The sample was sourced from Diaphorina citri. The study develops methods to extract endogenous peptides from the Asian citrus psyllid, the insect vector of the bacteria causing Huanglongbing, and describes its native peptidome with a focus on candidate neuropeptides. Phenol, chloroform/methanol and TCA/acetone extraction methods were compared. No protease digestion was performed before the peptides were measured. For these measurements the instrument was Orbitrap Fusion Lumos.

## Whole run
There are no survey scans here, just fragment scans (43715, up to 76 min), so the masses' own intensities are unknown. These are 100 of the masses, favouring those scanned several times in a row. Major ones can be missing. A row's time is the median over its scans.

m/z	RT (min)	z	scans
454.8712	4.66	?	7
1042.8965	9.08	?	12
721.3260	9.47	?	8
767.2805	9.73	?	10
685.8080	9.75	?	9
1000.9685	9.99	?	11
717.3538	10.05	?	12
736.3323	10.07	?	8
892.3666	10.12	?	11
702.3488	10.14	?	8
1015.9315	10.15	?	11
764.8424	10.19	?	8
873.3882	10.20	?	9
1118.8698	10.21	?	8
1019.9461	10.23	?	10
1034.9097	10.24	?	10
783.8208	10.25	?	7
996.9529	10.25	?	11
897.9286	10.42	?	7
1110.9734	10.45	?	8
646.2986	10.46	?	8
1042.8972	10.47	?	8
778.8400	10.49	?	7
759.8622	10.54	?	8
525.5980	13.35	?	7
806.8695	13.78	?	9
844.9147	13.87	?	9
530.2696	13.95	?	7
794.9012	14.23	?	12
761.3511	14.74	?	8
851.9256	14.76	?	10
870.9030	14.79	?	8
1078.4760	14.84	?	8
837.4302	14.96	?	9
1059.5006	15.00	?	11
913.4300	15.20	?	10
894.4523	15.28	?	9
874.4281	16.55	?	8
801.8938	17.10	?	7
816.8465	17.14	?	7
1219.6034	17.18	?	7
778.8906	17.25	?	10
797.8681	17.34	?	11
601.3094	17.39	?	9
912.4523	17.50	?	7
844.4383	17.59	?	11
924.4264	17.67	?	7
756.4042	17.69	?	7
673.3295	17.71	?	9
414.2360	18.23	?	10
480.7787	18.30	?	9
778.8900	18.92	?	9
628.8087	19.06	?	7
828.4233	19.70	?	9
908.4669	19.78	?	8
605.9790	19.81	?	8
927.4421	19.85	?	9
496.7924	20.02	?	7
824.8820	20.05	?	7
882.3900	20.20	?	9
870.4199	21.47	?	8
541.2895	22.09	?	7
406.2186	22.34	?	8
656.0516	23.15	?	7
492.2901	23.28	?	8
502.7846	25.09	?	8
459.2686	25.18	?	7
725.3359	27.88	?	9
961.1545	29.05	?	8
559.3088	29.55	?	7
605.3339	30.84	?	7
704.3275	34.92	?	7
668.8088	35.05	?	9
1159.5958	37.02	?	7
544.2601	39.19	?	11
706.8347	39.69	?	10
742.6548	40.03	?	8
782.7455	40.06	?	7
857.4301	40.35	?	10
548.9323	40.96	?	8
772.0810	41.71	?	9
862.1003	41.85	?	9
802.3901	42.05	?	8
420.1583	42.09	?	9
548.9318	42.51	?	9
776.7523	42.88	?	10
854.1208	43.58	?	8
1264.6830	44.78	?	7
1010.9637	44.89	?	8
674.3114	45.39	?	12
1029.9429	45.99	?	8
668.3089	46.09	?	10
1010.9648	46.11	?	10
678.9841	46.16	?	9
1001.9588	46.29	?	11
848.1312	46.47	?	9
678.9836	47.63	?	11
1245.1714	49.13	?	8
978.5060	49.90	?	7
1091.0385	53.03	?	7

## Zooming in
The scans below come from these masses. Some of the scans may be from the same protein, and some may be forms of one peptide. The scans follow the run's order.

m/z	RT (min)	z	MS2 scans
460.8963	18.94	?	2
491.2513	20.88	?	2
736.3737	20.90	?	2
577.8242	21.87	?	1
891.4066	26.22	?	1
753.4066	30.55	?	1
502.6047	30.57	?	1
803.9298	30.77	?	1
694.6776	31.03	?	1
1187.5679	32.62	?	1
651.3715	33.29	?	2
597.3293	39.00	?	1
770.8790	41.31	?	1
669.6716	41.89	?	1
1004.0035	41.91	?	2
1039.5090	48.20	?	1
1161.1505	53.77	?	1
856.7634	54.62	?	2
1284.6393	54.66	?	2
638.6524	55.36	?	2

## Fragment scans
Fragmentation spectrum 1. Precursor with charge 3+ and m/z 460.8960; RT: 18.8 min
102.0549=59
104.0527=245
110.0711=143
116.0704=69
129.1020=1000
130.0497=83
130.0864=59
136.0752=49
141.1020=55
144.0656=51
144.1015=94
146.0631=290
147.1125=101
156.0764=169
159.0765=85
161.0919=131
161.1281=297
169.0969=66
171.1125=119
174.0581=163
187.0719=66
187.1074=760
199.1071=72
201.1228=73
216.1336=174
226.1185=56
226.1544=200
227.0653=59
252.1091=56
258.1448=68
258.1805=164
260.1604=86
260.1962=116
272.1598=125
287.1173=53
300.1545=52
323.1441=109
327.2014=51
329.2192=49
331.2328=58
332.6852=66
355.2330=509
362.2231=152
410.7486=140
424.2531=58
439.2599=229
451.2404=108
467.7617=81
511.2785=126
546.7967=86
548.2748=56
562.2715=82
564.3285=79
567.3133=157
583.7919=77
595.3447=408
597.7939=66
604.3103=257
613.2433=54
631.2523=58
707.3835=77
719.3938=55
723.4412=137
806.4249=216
Sequence: (+42.01)-MDASKSDESKLK, 99%
Protein: Ubiquitin domain-containing protein UBFD1 isoform X1 (LOC103506425, A0A1S3CW76)
Matched peaks:
- 102.0549: immonium E
- 104.0527: immonium M
- 129.1020: y1-H2O
- 130.0864: y1-NH3
- 146.0631: a1
- 147.1125: y1
- 174.0581: b1
- 260.1962: y2
- 467.7617: y8 2+
- 511.2785: y9 2+
- 546.7967: y10 2+
- 604.3103: y11 2+
- 719.3938: y6
- 806.4249: y7

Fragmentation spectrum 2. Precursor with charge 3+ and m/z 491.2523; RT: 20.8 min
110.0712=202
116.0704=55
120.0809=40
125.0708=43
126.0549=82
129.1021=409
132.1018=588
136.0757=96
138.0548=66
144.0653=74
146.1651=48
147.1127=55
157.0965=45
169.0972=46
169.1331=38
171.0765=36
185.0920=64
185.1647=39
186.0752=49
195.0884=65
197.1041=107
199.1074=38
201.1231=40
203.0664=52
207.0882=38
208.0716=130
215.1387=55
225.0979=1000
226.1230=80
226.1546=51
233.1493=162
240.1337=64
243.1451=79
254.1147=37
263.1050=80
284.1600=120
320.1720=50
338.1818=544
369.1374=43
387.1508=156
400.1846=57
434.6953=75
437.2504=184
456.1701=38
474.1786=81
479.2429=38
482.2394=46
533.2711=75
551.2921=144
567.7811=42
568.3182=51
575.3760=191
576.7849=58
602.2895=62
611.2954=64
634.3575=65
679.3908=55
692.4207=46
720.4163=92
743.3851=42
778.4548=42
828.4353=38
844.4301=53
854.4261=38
Sequence: SHLVNKPSSDSSTL, 99%
Protein: LOW QUALITY PROTEIN: obscurin-like (LOC103507575, A0A3Q0IPJ2)
Matched peaks:
- 110.0712: immonium H
- 132.1018: y1
- 157.0965: int(PS-CO)
- 185.0920: int(PS)
- 197.1041: a2
- 203.0664: int(SD)
- 207.0882: b2-H2O
- 215.1387: y2-H2O
- 225.0979: b2
- 226.1546: int(KP)
- 233.1493: y2
- 243.1451: int(NK)
- 320.1720: b3-H2O
- 338.1818: b3
- 387.1508: int(PSSD)
- 437.2504: b4
- 533.2711: b10 2+
- 551.2921: b5
- 567.7811: y11 2+
- 576.7849: b11 2+
- 611.2954: b12-H2O 2+
- 679.3908: b6

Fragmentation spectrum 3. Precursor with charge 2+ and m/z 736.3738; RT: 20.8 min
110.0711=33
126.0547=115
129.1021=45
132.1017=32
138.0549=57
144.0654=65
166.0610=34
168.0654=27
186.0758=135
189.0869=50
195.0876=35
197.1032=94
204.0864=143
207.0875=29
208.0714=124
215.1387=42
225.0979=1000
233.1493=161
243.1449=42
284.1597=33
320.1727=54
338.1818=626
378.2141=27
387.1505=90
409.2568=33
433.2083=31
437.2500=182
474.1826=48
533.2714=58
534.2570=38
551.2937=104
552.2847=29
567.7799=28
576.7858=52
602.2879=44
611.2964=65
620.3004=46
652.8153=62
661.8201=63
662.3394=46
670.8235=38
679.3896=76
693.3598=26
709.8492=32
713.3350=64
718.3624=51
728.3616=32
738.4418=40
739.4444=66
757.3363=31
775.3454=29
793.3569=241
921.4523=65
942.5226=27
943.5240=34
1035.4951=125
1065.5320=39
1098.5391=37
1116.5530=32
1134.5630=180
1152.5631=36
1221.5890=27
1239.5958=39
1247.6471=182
Same neutral mass as scan 2, in a different charge state and at about the same time. Shared peaks include that scan's b4, b5, b6, b10 2+, b11 2+, y1, y2 and y11 2+.
Sequence: SHLVNKPSSDSSTL, 99%
Protein: LOW QUALITY PROTEIN: obscurin-like (LOC103507575, A0A3Q0IPJ2)
Matched peaks:
- 110.0711: immonium H
- 132.1017: y1
- 189.0869: int(ST)
- 197.1032: a2
- 207.0875: b2-H2O
- 215.1387: y2-H2O
- 225.0979: b2
- 233.1493: y2
- 243.1449: int(NK)
- 320.1727: b3-H2O
- 338.1818: b3
- 387.1505: int(PSSD)
- 409.2568: a4
- 437.2500: b4
- 474.1826: int(PSSDS)
- 533.2714: b10 2+
- 551.2937: b5
- 567.7799: y11 2+
- 576.7858: b11 2+
- 611.2964: b12-H2O 2+
- 620.3004: b12 2+
- 661.8201: b13-H2O 2+
- 670.8235: b13 2+
- 679.3896: b6
- 775.3454: y8-H2O
- 793.3569: y8
- 921.4523: y9
- 1035.4951: y10
- 1065.5320: b10
- 1116.5530: y11-H2O
- 1134.5630: y11
- 1152.5631: b11
- 1221.5890: b12-H2O
- 1239.5958: b12
- 1247.6471: y12

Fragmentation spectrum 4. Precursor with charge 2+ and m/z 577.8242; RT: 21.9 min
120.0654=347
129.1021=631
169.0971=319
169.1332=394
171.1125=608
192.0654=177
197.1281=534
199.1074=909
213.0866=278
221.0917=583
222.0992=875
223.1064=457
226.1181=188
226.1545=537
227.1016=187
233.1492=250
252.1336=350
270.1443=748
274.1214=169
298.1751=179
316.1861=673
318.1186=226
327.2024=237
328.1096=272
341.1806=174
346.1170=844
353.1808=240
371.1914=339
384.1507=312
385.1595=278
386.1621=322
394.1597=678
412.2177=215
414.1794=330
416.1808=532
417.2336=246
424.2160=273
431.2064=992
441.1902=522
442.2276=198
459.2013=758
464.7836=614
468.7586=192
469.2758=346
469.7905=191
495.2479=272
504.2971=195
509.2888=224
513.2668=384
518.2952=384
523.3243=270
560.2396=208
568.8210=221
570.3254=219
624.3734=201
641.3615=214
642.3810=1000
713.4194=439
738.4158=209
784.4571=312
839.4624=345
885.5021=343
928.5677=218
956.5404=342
Sequence: TPATAAPKTPVT, 99%
Protein: Nucleolar protein dao-5 (LOC103524316, A0A1S3DV45)
Matched peaks:
- 120.0654: y1
- 169.0971: int(PA)
- 169.1332: int(PV-CO)
- 171.1125: a2
- 197.1281: int(PV)
- 199.1074: b2
- 226.1545: int(PK)
- 252.1336: b3-H2O
- 270.1443: b3
- 298.1751: y3-H2O
- 316.1861: y3
- 327.2024: int(PKT)
- 341.1806: int(PATA)
- 353.1808: b4-H2O
- 371.1914: b4
- 412.2177: int(PATAA)
- 417.2336: y4
- 424.2160: b5-H2O
- 442.2276: b5
- 468.7586: b10 2+
- 509.2888: b11-H2O 2+
- 513.2668: b6
- 518.2952: b11 2+
- 523.3243: int(PKTPV)
- 568.8210: prec-H2O 2+
- 624.3734: y6-H2O
- 642.3810: y6
- 713.4194: y7
- 738.4158: b8
- 784.4571: y8
- 839.4624: b9
- 885.5021: y9
- 956.5404: y10

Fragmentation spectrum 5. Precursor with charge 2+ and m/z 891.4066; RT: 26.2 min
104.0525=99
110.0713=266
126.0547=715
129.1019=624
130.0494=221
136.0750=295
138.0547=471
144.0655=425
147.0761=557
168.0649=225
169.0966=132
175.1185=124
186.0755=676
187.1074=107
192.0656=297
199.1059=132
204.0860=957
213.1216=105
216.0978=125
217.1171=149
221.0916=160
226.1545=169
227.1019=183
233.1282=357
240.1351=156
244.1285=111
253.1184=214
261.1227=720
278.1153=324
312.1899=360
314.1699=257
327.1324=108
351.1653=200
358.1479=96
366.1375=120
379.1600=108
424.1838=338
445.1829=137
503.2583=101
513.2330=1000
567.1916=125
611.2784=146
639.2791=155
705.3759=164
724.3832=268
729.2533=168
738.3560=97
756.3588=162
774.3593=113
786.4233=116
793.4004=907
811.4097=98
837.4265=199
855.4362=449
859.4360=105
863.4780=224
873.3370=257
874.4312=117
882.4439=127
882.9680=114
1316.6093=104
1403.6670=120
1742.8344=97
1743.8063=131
Sequence: YGHSPTLVSTSGESTMQ, 99%
Protein: Muscle LIM protein Mlp84B-like (LOC103523001, A0A3Q0JJV1)
Matched peaks:
- 104.0525: immonium M
- 110.0713: immonium H
- 130.0494: y1-NH3
- 136.0750: immonium Y
- 147.0761: y1
- 221.0916: b2
- 278.1153: y2
- 312.1899: int(PTL)
- 358.1479: b3
- 379.1600: y3
- 445.1829: b4
- 738.3560: b7-H2O
- 756.3588: b7
- 837.4265: b8-H2O
- 855.4362: b8
- 1316.6093: b13
- 1403.6670: b14

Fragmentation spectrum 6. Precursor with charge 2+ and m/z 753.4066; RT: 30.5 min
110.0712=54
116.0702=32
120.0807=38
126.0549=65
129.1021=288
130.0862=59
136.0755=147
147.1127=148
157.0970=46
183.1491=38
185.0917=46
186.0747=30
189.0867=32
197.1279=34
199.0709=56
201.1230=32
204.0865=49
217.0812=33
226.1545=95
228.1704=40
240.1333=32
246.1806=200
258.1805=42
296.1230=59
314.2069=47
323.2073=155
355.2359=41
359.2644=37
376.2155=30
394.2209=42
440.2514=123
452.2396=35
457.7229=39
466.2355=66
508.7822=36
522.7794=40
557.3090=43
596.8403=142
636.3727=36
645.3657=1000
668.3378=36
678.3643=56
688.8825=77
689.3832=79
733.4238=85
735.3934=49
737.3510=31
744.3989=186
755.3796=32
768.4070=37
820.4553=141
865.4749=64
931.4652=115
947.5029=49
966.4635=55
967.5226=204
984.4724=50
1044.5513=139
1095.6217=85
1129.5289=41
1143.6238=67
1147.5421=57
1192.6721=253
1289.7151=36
Sequence: ESPPKFSPNYIVK, 99%
Protein: Cysteine proteinase COT44-like (LOC103506723, A0A1S3CWP8)
Matched peaks:
- 120.0807: immonium F
- 129.1021: y1-H2O
- 130.0862: y1-NH3
- 136.0755: immonium Y
- 147.1127: y1
- 157.0970: int(SP-CO)
- 185.0917: int(SP)
- 189.0867: a2
- 199.0709: b2-H2O
- 217.0812: b2
- 226.1545: int(PK)
- 228.1704: y2-H2O
- 246.1806: y2
- 296.1230: b3-H2O
- 323.2073: int(PPK)
- 359.2644: y3
- 557.3090: int(PPKFS)
- 596.8403: y10 2+
- 636.3727: y5
- 645.3657: y11 2+
- 668.3378: b6-H2O
- 688.8825: y12 2+
- 689.3832: y12 2+ isotope
- 733.4238: y6
- 744.3989: prec-H2O 2+
- 820.4553: y7
- 966.4635: b9-H2O
- 967.5226: y8
- 984.4724: b9
- 1095.6217: y9
- 1129.5289: b10-H2O
- 1147.5421: b10
- 1192.6721: y10
- 1289.7151: y11

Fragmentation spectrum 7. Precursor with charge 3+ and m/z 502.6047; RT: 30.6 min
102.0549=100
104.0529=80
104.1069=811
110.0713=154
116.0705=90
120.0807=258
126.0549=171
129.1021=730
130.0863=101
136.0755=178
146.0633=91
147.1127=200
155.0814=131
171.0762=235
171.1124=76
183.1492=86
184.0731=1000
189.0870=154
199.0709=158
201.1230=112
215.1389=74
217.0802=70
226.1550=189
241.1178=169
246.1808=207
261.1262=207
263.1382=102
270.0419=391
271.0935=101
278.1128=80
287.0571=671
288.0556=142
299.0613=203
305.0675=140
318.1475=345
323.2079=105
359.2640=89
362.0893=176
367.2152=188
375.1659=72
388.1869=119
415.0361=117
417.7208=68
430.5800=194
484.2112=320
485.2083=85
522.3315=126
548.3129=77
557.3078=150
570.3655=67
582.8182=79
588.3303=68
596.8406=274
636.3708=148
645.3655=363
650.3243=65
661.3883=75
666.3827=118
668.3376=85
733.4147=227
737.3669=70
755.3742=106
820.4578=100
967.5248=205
The same neutral mass as scan 6, at another charge and at about the same time. Recurring here: scan 6's y1, y2, y3, y5, y7, y8, y10 2+ and y11 2+.
Sequence: ESPPKFSPNYIVK, 99%
Protein: Cysteine proteinase COT44-like (LOC103506723, A0A1S3CWP8)
Matched peaks:
- 102.0549: a1
- 120.0807: immonium F
- 129.1021: y1-H2O
- 130.0863: y1-NH3
- 136.0755: immonium Y
- 147.1127: y1
- 189.0870: a2
- 199.0709: b2-H2O
- 217.0802: b2
- 246.1808: y2
- 323.2079: int(PPK)
- 359.2640: y3
- 367.2152: y6 2+
- 375.1659: int(PNY)
- 430.5800: y11 3+
- 522.3315: y4
- 548.3129: y9 2+
- 557.3078: int(PPKFS)
- 588.3303: y10-NH3 2+
- 596.8406: y10 2+
- 636.3708: y5
- 645.3655: y11 2+
- 668.3376: b6-H2O
- 755.3742: b7-H2O
- 820.4578: y7
- 967.5248: y8

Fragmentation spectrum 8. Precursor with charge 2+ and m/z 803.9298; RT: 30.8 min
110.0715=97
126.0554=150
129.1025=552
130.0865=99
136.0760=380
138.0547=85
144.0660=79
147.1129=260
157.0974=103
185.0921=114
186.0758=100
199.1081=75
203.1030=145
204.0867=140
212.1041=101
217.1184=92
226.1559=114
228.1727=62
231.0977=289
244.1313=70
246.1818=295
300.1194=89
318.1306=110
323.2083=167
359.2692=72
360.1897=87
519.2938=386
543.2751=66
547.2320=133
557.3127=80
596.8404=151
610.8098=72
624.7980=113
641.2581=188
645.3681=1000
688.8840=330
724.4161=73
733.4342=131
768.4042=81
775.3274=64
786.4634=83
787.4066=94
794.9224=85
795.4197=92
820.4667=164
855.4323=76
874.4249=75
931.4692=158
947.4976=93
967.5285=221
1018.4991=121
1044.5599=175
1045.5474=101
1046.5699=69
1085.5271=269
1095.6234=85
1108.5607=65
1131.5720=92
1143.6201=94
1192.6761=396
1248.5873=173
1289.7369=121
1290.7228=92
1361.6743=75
Relative to scan 6, this peptide measures about 101.05 Da heavier. Recurring here: that scan's y7, y8, y9, y10, y10 2+, y11, y11 2+ and y12 2+. Shifted by that mass: scan 6's b2 to 318.1306 (b3 here), b9 to 1085.5271 (b10 here), b10 to 1248.5873 (b11 here).
Sequence: TESPPKFSPNYIVK, 99%
Protein: Cysteine proteinase COT44-like (LOC103506723, A0A1S3CWP8)
Matched peaks:
- 129.1025: y1-H2O
- 130.0865: y1-NH3
- 136.0760: immonium Y
- 147.1129: y1
- 157.0974: int(SP-CO)
- 185.0921: int(SP)
- 203.1030: a2
- 212.1041: int(PN)
- 226.1559: int(PK)
- 228.1727: y2-H2O
- 231.0977: b2
- 246.1818: y2
- 300.1194: b3-H2O
- 318.1306: b3
- 323.2083: int(PPK)
- 359.2692: y3
- 543.2751: b10 2+
- 557.3127: int(PPKFS)
- 596.8404: y10 2+
- 624.7980: b11 2+
- 645.3681: y11 2+
- 688.8840: y12 2+
- 733.4342: y6
- 787.4066: b7
- 794.9224: prec-H2O 2+
- 795.4197: prec-NH3 2+
- 820.4667: y7
- 874.4249: b8
- 967.5285: y8
- 1085.5271: b10
- 1095.6234: y9
- 1192.6761: y10
- 1248.5873: b11
- 1289.7369: y11
- 1361.6743: b12

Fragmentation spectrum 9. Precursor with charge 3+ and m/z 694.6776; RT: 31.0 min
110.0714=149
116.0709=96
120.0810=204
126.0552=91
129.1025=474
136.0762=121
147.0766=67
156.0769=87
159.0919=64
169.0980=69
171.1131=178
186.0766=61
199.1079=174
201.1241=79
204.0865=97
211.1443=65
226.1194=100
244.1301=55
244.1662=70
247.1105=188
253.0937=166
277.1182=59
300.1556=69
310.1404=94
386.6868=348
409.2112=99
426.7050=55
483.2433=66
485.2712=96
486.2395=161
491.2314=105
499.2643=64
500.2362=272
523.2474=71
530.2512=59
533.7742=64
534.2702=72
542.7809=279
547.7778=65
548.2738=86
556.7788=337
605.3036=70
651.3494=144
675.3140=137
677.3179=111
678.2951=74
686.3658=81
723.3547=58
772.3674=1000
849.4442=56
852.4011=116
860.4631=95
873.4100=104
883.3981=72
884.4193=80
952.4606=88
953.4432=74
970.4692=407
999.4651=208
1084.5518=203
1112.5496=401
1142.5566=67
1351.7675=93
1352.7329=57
Sequence: DHKRADEFLPTPPDVNKC, 90%
Protein: Serine/threonine protein phosphatase 2A regulatory subunit (LOC103505385, A0A3Q0INX7)
Matched peaks:
- 110.0714: immonium H
- 120.0810: immonium F
- 171.1131: int(PT-CO)
- 199.1079: int(PT)
- 211.1443: int(LP)
- 253.0937: b2
- 277.1182: int(EF)
- 310.1404: int(PPD)
- 386.6868: y7 2+
- 409.2112: int(PPDV)
- 426.7050: b7 2+
- 491.2314: b8-H2O 2+
- 500.2362: b8 2+
- 547.7778: b9-H2O 2+
- 556.7788: b9 2+
- 605.3036: b10 2+
- 651.3494: int(PPDVNK)
- 675.3140: y6
- 723.3547: b6
- 772.3674: y7
- 852.4011: b7
- 873.4100: y8
- 952.4606: y9-H2O
- 953.4432: y9-NH3
- 970.4692: y9
- 999.4651: b8
- 1084.5518: a9
- 1112.5496: b9

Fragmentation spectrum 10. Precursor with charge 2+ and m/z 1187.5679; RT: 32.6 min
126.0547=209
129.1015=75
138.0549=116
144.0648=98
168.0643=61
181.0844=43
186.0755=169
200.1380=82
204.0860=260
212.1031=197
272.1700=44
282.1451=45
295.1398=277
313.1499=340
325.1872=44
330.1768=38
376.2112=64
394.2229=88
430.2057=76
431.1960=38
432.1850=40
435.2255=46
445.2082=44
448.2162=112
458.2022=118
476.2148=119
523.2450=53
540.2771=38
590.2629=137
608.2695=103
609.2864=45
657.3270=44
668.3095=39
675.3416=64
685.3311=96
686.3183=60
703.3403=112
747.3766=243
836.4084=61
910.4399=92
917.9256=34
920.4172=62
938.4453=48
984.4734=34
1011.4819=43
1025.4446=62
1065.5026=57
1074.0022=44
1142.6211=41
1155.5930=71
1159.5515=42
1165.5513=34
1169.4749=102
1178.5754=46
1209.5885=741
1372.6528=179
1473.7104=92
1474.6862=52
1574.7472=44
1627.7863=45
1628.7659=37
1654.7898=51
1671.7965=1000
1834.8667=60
Sequence: NLPNTYPTTYPTTYPNTYPR, 99%
Protein: Uncharacterized protein LOC103520996 (LOC103520996, A0A3Q0JLF4)
Matched peaks:
- 200.1380: a2
- 212.1031: int(PN)
- 272.1700: y2
- 295.1398: int(PNT-H2O)
- 313.1499: int(PNT)
- 325.1872: b3
- 476.2148: int(PNTY)
- 523.2450: b5-NH3
- 540.2771: b5
- 675.3416: a6
- 685.3311: b6-H2O
- 686.3183: b6-NH3
- 703.3403: b6
- 747.3766: y6
- 836.4084: y14 2+
- 910.4399: y7
- 917.9256: y15 2+
- 984.4734: b9-H2O
- 1011.4819: y8
- 1065.5026: y18-NH3 2+
- 1074.0022: y18 2+
- 1165.5513: b10
- 1178.5754: prec-H2O 2+
- 1209.5885: y10
- 1372.6528: y11
- 1473.7104: y12
- 1574.7472: y13
- 1654.7898: y14-NH3
- 1671.7965: y14
- 1834.8667: y15

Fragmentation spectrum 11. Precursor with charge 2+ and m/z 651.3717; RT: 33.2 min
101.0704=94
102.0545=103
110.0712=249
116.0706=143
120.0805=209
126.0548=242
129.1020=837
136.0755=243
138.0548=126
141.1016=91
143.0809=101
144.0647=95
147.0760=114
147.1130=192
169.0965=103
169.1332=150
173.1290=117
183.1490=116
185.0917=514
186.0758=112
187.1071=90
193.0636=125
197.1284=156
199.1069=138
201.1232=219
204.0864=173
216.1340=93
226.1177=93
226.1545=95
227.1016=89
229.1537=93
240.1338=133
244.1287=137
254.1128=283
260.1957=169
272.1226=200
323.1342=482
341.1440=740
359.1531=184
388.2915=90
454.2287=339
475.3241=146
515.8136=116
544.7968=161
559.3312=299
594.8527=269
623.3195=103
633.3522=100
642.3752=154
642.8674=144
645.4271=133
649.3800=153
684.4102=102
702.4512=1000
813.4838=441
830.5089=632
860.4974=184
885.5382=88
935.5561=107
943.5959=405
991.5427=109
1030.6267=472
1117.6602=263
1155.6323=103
Sequence: (+42.01)-AASSLQGGLSKLK, 99%
Protein: Phosphatidylinositol 5-phosphate 4-kinase type-2 alpha (LOC103507318, A0A1S3CXR6)
Matched peaks:
- 101.0704: immonium Q
- 129.1020: y1-H2O
- 147.1130: y1
- 173.1290: int(SL-CO)
- 185.0917: b2
- 201.1232: int(SL)
- 216.1340: int(SK)
- 244.1287: a3
- 254.1128: b3-H2O
- 260.1957: y2
- 272.1226: b3
- 341.1440: b4-H2O
- 359.1531: b4
- 388.2915: y3
- 454.2287: b5-H2O
- 475.3241: y4
- 515.8136: y10 2+
- 559.3312: y11 2+
- 594.8527: y12 2+
- 642.3752: prec-H2O 2+
- 642.8674: prec-NH3 2+
- 645.4271: y6
- 702.4512: y7
- 813.4838: y8-NH3
- 830.5089: y8
- 943.5959: y9
- 1030.6267: y10
- 1117.6602: y11
- 1155.6323: b12

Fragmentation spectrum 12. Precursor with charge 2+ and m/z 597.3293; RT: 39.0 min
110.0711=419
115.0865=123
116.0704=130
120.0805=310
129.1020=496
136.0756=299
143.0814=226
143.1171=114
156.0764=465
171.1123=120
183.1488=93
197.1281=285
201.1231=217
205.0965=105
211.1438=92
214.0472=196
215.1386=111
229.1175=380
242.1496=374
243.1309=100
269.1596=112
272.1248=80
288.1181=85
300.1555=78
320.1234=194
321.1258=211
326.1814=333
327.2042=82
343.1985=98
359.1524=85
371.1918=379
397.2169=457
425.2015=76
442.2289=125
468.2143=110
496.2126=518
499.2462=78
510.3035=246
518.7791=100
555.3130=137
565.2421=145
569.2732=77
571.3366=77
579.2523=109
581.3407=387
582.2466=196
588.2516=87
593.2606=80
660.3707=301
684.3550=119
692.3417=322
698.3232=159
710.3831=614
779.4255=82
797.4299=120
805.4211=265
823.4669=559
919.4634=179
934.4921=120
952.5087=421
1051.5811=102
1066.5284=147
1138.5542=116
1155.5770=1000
Sequence: AAVEIEAIAGLH, 99%
Protein: Uncharacterized protein LOC103515295 (LOC103515295, A0A3Q0J5X8)
Matched peaks:
- 110.0711: immonium H
- 115.0865: a2
- 143.0814: b2
- 143.1171: int(AV-CO)
- 156.0764: y1
- 171.1123: int(AV)
- 201.1231: int(VE-CO)
- 229.1175: int(VE)
- 242.1496: b3
- 269.1596: y2
- 300.1555: int(AVE)
- 326.1814: y3
- 343.1985: a4
- 371.1918: b4
- 397.2169: y4
- 510.3035: y5
- 581.3407: y6
- 684.3550: b7
- 710.3831: y7
- 779.4255: b8-H2O
- 823.4669: y8
- 934.4921: y9-H2O
- 952.5087: y9
- 1051.5811: y10

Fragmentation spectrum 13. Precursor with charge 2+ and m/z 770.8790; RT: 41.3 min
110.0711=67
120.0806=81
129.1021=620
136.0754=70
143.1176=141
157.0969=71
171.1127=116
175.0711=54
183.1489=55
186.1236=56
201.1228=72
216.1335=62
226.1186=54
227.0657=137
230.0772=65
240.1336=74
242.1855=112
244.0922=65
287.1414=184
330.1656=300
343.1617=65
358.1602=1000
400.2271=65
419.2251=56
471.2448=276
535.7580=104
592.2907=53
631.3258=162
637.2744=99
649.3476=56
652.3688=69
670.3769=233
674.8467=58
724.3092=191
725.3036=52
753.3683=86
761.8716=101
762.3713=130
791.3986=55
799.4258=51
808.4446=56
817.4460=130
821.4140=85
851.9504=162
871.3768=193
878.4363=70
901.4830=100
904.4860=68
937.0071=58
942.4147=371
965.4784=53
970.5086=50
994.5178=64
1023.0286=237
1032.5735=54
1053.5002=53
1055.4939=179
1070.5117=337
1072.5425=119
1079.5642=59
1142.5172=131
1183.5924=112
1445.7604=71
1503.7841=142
Sequence: (+42.01)-SDLLKAFSKNDSSS, 99%
Protein: Septin (LOC103510464, A0A1S4EDM1)
Matched peaks:
- 120.0806: immonium F
- 175.0711: y2-H2O
- 216.1335: int(SK)
- 227.0657: b2-H2O
- 230.0772: int(ND)
- 242.1855: int(LK)
- 330.1656: a3
- 358.1602: b3
- 471.2448: b4
- 535.7580: y10 2+
- 631.3258: b11 2+
- 637.2744: y6
- 652.3688: b6-H2O
- 670.3769: b6
- 674.8467: b12 2+
- 724.3092: y7
- 761.8716: prec-H2O 2+
- 762.3713: prec-NH3 2+
- 799.4258: b7-H2O
- 817.4460: b7
- 871.3768: y8
- 904.4860: b8
- 942.4147: y9
- 1032.5735: b9
- 1070.5117: y10
- 1183.5924: y11

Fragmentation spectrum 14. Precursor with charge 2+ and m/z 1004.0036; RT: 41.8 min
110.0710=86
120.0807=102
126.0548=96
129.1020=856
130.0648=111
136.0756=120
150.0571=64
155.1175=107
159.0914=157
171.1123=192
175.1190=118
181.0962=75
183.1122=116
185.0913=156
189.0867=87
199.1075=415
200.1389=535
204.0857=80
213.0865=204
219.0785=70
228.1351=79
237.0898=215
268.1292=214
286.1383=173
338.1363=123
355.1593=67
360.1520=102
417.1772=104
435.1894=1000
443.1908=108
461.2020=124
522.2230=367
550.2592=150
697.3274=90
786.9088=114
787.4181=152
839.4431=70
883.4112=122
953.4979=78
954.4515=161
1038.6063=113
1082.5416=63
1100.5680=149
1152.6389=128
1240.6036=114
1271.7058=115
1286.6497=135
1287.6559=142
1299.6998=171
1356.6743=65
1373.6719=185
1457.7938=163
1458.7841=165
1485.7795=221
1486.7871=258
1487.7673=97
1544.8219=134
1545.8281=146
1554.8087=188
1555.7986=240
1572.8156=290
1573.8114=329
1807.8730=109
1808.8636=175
Sequence: AKPTELREINFWSPTSM, 99%
Protein: Uncharacterized protein LOC103506185 (LOC103506185, A0A3Q0ILN7)
Matched peaks:
- 120.0807: immonium F
- 150.0571: y1
- 159.0914: immonium W
- 183.1122: b2-NH3
- 200.1389: b2
- 219.0785: y2-H2O
- 237.0898: y2
- 268.1292: int(SPT-H2O)
- 286.1383: int(SPT)
- 338.1363: y3
- 417.1772: y4-H2O
- 435.1894: y4
- 522.2230: y5
- 786.9088: b13 2+
- 1038.6063: b9
- 1152.6389: b10
- 1271.7058: a11
- 1299.6998: b11
- 1457.7938: a12
- 1485.7795: b12
- 1486.7871: b12 isotope
- 1544.8219: a13
- 1545.8281: a13 isotope
- 1554.8087: b13-H2O
- 1555.7986: b13-NH3
- 1572.8156: b13
- 1573.8114: b13 isotope
- 1807.8730: y15
- 1808.8636: y15 isotope

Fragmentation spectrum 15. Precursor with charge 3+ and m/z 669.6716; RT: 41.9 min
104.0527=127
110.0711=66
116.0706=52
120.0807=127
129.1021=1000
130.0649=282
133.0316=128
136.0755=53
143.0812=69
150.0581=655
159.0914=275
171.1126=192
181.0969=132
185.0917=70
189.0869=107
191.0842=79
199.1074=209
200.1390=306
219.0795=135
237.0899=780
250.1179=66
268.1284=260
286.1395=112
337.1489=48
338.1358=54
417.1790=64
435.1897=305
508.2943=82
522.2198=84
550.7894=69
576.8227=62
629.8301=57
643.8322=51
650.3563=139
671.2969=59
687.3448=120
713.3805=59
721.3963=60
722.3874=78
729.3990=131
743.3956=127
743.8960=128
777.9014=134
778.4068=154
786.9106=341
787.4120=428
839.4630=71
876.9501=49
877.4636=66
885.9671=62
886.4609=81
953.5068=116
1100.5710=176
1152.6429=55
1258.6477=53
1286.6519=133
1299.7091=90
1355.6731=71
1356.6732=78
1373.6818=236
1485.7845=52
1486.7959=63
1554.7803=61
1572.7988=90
The same neutral mass as scan 14, in a different charge state and at about the same time. Shared peaks include that scan's b11, b12, b13 2+, y1, y2, y3, y4 and y5.
Sequence: AKPTELREINFWSPTSM, 99%
Protein: Uncharacterized protein LOC103506185 (LOC103506185, A0A3Q0ILN7)
Matched peaks:
- 104.0527: immonium M
- 120.0807: immonium F
- 150.0581: y1
- 159.0914: immonium W
- 171.1126: int(PT-CO)
- 181.0969: int(PT-H2O)
- 185.0917: int(SP)
- 189.0869: int(TS)
- 199.1074: int(PT)
- 200.1390: b2
- 219.0795: y2-H2O
- 237.0899: y2
- 268.1284: int(SPT-H2O)
- 286.1395: int(SPT)
- 338.1358: y3
- 417.1790: y4-H2O
- 435.1897: y4
- 522.2198: y5
- 576.8227: b10 2+
- 650.3563: b11 2+
- 743.3956: b12 2+
- 743.8960: b12 2+ isotope
- 777.9014: b13-H2O 2+
- 778.4068: b13-H2O 2+ isotope
- 786.9106: b13 2+
- 787.4120: b13 2+ isotope
- 876.9501: b15-H2O 2+
- 885.9671: b15 2+
- 886.4609: b15 2+ isotope
- 1152.6429: b10
- 1299.7091: b11
- 1485.7845: b12
- 1486.7959: b12 isotope

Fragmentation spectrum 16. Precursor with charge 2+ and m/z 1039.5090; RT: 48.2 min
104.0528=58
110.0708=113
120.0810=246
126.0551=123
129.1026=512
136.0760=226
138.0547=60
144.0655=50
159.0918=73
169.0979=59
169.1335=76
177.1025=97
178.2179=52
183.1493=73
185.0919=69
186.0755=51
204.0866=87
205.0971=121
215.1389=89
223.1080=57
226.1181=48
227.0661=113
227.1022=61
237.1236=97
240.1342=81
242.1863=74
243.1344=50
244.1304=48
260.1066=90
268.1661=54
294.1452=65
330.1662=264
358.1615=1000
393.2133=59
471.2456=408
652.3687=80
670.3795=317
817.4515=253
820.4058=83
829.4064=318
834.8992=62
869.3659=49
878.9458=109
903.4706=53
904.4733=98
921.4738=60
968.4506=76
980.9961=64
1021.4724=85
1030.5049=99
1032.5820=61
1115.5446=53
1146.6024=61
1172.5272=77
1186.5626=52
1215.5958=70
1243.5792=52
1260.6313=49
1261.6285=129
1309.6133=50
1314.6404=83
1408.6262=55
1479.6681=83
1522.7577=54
Compared with scan 13, the neutral mass is about 537.26 Da heavier. Shared peaks include that scan's b3, b4, b6, b7, b8 and b9. Moved by the same mass: scan 13's y8 to 1408.6262 (y13 here), y9 to 1479.6681 (y14 here).
Sequence: (+42.01)-SDLLKAFSKNDSSSYVGFA, 99%
Protein: Septin (LOC103510464, A0A1S4EDM1)
Matched peaks:
- 120.0810: immonium F
- 136.0760: immonium Y
- 177.1025: int(GF-CO)
- 205.0971: int(GF)
- 227.0661: b2-H2O
- 237.1236: y2
- 242.1863: int(LK)
- 294.1452: y3
- 330.1662: a3
- 358.1615: b3
- 393.2133: y4
- 471.2456: b4
- 652.3687: b6-H2O
- 670.3795: b6
- 817.4515: b7
- 834.8992: b15-NH3 2+
- 904.4733: b8
- 1030.5049: prec-H2O 2+
- 1032.5820: b9
- 1146.6024: b10
- 1243.5792: y12-H2O
- 1261.6285: b11
- 1408.6262: y13
- 1479.6681: y14
- 1522.7577: b14

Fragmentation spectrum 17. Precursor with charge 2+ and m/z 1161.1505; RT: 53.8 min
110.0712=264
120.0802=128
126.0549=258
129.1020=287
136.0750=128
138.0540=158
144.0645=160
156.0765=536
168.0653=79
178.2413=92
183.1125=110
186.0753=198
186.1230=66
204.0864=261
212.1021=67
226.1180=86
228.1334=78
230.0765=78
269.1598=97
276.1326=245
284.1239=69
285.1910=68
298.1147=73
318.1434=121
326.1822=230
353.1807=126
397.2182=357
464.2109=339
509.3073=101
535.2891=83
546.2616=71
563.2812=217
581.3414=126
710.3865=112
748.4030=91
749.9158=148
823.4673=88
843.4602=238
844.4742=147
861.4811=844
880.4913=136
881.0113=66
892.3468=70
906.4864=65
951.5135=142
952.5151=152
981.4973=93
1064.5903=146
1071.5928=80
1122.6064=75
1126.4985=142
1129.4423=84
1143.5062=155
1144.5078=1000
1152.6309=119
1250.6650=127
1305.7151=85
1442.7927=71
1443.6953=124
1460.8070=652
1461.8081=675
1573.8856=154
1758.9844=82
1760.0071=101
Compared with scan 12, the neutral mass is about 1127.64 Da heavier. Shared peaks include that scan's y1, y2, y3, y4, y6, y7, y8 and y9.
Sequence: STFQVGKLPLGAAVEIEAIAGLH, 99%
Protein: Uncharacterized protein LOC103515295 (LOC103515295, A0A3Q0J5X8)
Matched peaks:
- 110.0712: immonium H
- 120.0802: immonium F
- 156.0765: y1
- 186.1230: int(GK)
- 228.1334: int(QV)
- 269.1598: y2
- 276.1326: int(FQ)
- 285.1910: int(VGK)
- 318.1434: b3-H2O
- 326.1822: y3
- 397.2182: y4
- 464.2109: b4
- 509.3073: int(PLGAAV)
- 535.2891: a5
- 546.2616: b5-NH3
- 563.2812: b5
- 581.3414: y6
- 710.3865: y7
- 748.4030: b7
- 749.9158: b15 2+
- 823.4673: y8
- 843.4602: b8-H2O
- 861.4811: b8
- 906.4864: b18 2+
- 952.5151: y9
- 1122.6064: y11
- 1152.6309: prec-NH3 2+
- 1250.6650: y13
- 1442.7927: y15-H2O
- 1460.8070: y15
- 1461.8081: y15 isotope
- 1573.8856: y16
- 1758.9844: y18

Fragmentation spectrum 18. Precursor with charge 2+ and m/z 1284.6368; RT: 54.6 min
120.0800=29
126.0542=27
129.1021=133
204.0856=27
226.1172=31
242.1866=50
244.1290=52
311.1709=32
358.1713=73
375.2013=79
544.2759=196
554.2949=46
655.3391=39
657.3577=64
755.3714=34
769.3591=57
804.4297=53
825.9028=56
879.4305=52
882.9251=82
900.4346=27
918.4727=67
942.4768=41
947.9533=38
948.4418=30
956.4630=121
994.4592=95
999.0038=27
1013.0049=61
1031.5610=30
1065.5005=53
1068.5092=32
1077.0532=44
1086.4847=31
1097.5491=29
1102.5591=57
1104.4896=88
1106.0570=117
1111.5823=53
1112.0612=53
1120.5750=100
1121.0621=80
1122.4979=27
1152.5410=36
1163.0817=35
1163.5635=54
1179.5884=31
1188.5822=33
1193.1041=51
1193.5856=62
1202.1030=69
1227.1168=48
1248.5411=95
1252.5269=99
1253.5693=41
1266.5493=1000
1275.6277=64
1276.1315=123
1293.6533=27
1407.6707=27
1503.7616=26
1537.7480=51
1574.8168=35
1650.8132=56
Sequence: DKNPVTSHDASTNGLINFLKSYF, 99%
Protein: Glucose-6-phosphate isomerase (LOC103514039, A0A1S3DAU5)
Matched peaks:
- 120.0800: immonium F
- 226.1172: b2-H2O
- 242.1866: int(LK)
- 244.1290: b2
- 311.1709: int(NPV)
- 358.1713: b3
- 375.2013: int(INF)
- 544.2759: y4
- 554.2949: b5
- 655.3391: b6
- 657.3577: y5
- 769.3591: b15 2+
- 804.4297: y6
- 825.9028: b16 2+
- 879.4305: b8
- 882.9251: b17 2+
- 918.4727: y7
- 947.9533: b18-NH3 2+
- 956.4630: b18 2+
- 994.4592: b9
- 999.0038: y18-H2O 2+
- 1013.0049: b19 2+
- 1031.5610: y8
- 1065.5005: b10
- 1077.0532: b20 2+
- 1097.5491: y20-NH3 2+
- 1106.0570: y20 2+
- 1111.5823: b21-H2O 2+
- 1112.0612: b21-NH3 2+
- 1120.5750: b21 2+
- 1152.5410: b11
- 1163.0817: y21 2+
- 1193.1041: b22-H2O 2+
- 1193.5856: b22-NH3 2+
- 1202.1030: b22 2+
- 1227.1168: y22 2+
- 1253.5693: b12
- 1275.6277: prec-H2O 2+
- 1276.1315: prec-NH3 2+
- 1503.7616: y13
- 1537.7480: b15
- 1574.8168: y14
- 1650.8132: b16

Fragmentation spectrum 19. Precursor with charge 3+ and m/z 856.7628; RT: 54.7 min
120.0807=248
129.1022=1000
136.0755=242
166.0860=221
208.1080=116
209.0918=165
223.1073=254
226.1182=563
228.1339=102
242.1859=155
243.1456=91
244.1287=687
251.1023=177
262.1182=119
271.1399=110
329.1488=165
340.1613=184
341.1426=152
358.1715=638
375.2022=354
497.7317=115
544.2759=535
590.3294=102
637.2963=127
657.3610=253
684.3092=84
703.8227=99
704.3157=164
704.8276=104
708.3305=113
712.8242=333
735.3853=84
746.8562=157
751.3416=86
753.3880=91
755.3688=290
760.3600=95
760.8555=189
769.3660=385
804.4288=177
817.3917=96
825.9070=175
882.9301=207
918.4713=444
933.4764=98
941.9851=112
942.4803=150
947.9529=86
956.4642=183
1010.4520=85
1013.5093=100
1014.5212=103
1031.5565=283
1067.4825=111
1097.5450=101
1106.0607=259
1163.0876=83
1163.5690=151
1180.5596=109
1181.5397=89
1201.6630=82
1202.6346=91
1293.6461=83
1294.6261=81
Same neutral mass as scan 18, in a different charge state and at about the same time. Recurring here: scan 18's b18 2+, y4, y5, y6, y7, y8, y20 2+ and y21 2+.
Sequence: DKNPVTSHDASTNGLINFLKSYF, 99%
Protein: Glucose-6-phosphate isomerase (LOC103514039, A0A1S3DAU5)
Matched peaks:
- 120.0807: immonium F
- 136.0755: immonium Y
- 166.0860: y1
- 223.1073: int(SY-CO)
- 226.1182: b2-H2O
- 228.1339: int(IN)
- 242.1859: int(LK)
- 243.1456: int(KN)
- 244.1287: b2
- 251.1023: int(SY)
- 262.1182: int(NF)
- 329.1488: y2
- 340.1613: b3-H2O
- 341.1426: b3-NH3
- 358.1715: b3
- 375.2022: int(INF)
- 497.7317: b9 2+
- 544.2759: y4
- 637.2963: int(PVTSHD)
- 657.3610: y5
- 684.3092: b13 2+
- 703.8227: b14-H2O 2+
- 704.3157: b14-NH3 2+
- 712.8242: b14 2+
- 760.3600: b15-H2O 2+
- 760.8555: b15-NH3 2+
- 769.3660: b15 2+
- 804.4288: y6
- 817.3917: b16-NH3 2+
- 825.9070: b16 2+
- 882.9301: b17 2+
- 918.4713: y7
- 947.9529: b18-NH3 2+
- 956.4642: b18 2+
- 1014.5212: y8-NH3
- 1031.5565: y8
- 1097.5450: y20-NH3 2+
- 1106.0607: y20 2+
- 1163.0876: y21 2+
- 1201.6630: y10

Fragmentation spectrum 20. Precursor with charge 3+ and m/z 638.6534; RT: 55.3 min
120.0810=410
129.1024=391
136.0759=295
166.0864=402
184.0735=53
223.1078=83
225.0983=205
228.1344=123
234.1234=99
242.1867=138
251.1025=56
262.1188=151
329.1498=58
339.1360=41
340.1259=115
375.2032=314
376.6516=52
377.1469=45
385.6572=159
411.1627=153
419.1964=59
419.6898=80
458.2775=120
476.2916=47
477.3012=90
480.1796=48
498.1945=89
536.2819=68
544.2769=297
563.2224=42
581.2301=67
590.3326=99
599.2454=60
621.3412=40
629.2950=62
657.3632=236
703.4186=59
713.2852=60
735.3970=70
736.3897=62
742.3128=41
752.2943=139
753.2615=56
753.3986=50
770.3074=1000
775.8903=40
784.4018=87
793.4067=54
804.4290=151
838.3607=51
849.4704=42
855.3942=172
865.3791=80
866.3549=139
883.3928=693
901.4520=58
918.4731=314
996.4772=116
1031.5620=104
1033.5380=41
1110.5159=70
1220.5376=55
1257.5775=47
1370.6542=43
Relative to scan 18, the neutral mass is about 654.32 Da lighter. Recurring here: scan 18's y4, y5, y6, y7 and y8. Shifted by that mass, divided by the ion's charge: scan 18's b12 to 599.2454 (b6 here), b16 to 996.4772 (b10 here), b18 2+ to 629.2950 (b12 2+ here), b21 2+ to 793.4067 (b15 2+ here).
Sequence: SHDASTNGLINFLKSYF, 99%
Protein: Glucose-6-phosphate isomerase (LOC103514039, A0A1S3DAU5)
Matched peaks:
- 120.0810: immonium F
- 136.0759: immonium Y
- 166.0864: y1
- 223.1078: int(SY-CO)
- 225.0983: b2
- 228.1344: int(IN)
- 234.1234: int(NF-CO)
- 242.1867: int(LK)
- 251.1025: int(SY)
- 262.1188: int(NF)
- 329.1498: y2
- 340.1259: b3
- 375.2032: int(INF)
- 376.6516: b8-H2O 2+
- 377.1469: b8-NH3 2+
- 385.6572: b8 2+
- 411.1627: b4
- 480.1796: b5-H2O
- 498.1945: b5
- 544.2769: y4
- 581.2301: b6-H2O
- 599.2454: b6
- 629.2950: b12 2+
- 657.3632: y5
- 713.2852: b7
- 742.3128: a8
- 752.2943: b8-H2O
- 770.3074: b8
- 784.4018: b15-H2O 2+
- 793.4067: b15 2+
- 804.4290: y6
- 855.3942: a9
- 865.3791: b9-H2O
- 883.3928: b9
- 901.4520: y7-NH3
- 918.4731: y7
- 996.4772: b10
- 1031.5620: y8
- 1110.5159: b11
- 1257.5775: b12

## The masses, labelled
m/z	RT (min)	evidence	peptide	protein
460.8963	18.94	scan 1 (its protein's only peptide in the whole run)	(+42.01)-MDASKSDESKLK	Ubiquitin domain-containing protein UBFD1 isoform X1 (A0A1S3CW76) (rests on one peptide)
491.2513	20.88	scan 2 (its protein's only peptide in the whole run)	SHLVNKPSSDSSTL	LOW QUALITY PROTEIN: obscurin-like (A0A3Q0IPJ2) (rests on one peptide)
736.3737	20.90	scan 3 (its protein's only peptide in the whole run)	SHLVNKPSSDSSTL	LOW QUALITY PROTEIN: obscurin-like (A0A3Q0IPJ2) (rests on one peptide)
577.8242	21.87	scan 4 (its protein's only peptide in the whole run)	TPATAAPKTPVT	Nucleolar protein dao-5 (A0A1S3DV45) (rests on one peptide)
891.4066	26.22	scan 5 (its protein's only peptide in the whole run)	YGHSPTLVSTSGESTMQ	Muscle LIM protein Mlp84B-like (A0A3Q0JJV1) (rests on one peptide)
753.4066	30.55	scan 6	ESPPKFSPNYIVK	Cysteine proteinase COT44-like (A0A1S3CWP8)
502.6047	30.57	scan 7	ESPPKFSPNYIVK	Cysteine proteinase COT44-like (A0A1S3CWP8)
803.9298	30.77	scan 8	TESPPKFSPNYIVK	Cysteine proteinase COT44-like (A0A1S3CWP8)
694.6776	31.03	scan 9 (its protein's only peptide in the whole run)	DHKRADEFLPTPPDVNKC	Serine/threonine protein phosphatase 2A regulatory subunit (A0A3Q0INX7) (rests on one peptide)
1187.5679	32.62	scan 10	NLPNTYPTTYPTTYPNTYPR	Uncharacterized protein LOC103520996 (A0A3Q0JLF4)
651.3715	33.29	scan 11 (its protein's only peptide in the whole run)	(+42.01)-AASSLQGGLSKLK	Phosphatidylinositol 5-phosphate 4-kinase type-2 alpha (A0A1S3CXR6) (rests on one peptide)
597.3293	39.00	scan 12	AAVEIEAIAGLH	Uncharacterized protein LOC103515295 (A0A3Q0J5X8)
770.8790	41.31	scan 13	(+42.01)-SDLLKAFSKNDSSS	Septin (A0A1S4EDM1)
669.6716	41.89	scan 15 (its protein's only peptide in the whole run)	AKPTELREINFWSPTSM	Uncharacterized protein LOC103506185 (A0A3Q0ILN7) (rests on one peptide)
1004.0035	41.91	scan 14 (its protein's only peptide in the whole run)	AKPTELREINFWSPTSM	Uncharacterized protein LOC103506185 (A0A3Q0ILN7) (rests on one peptide)
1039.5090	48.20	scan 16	(+42.01)-SDLLKAFSKNDSSSYVGFA	Septin (A0A1S4EDM1)
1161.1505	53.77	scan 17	STFQVGKLPLGAAVEIEAIAGLH	Uncharacterized protein LOC103515295 (A0A3Q0J5X8)
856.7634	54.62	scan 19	DKNPVTSHDASTNGLINFLKSYF	Glucose-6-phosphate isomerase (A0A1S3DAU5)
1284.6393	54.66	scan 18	DKNPVTSHDASTNGLINFLKSYF	Glucose-6-phosphate isomerase (A0A1S3DAU5)
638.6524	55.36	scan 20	SHDASTNGLINFLKSYF	Glucose-6-phosphate isomerase (A0A1S3DAU5)

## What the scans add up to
- Scans 6, 7 and 8: 2 peptides of Cysteine proteinase COT44-like (LOC103506723, A0A1S3CWP8). These scans cover residues 12-25 of its 159 residues.
- Scans 12 and 17: 2 peptides of Uncharacterized protein LOC103515295 (LOC103515295, A0A3Q0J5X8). These scans cover residues 44-66 of its 66 residues.
- Scans 13 and 16: 2 peptides of Septin (LOC103510464, A0A1S4EDM1). These scans cover residues 2-20 of its 361 residues.
- Scans 18, 19 and 20: 2 peptides of Glucose-6-phosphate isomerase (LOC103514039, A0A1S3DAU5). These scans cover residues 538-560 of its 560 residues.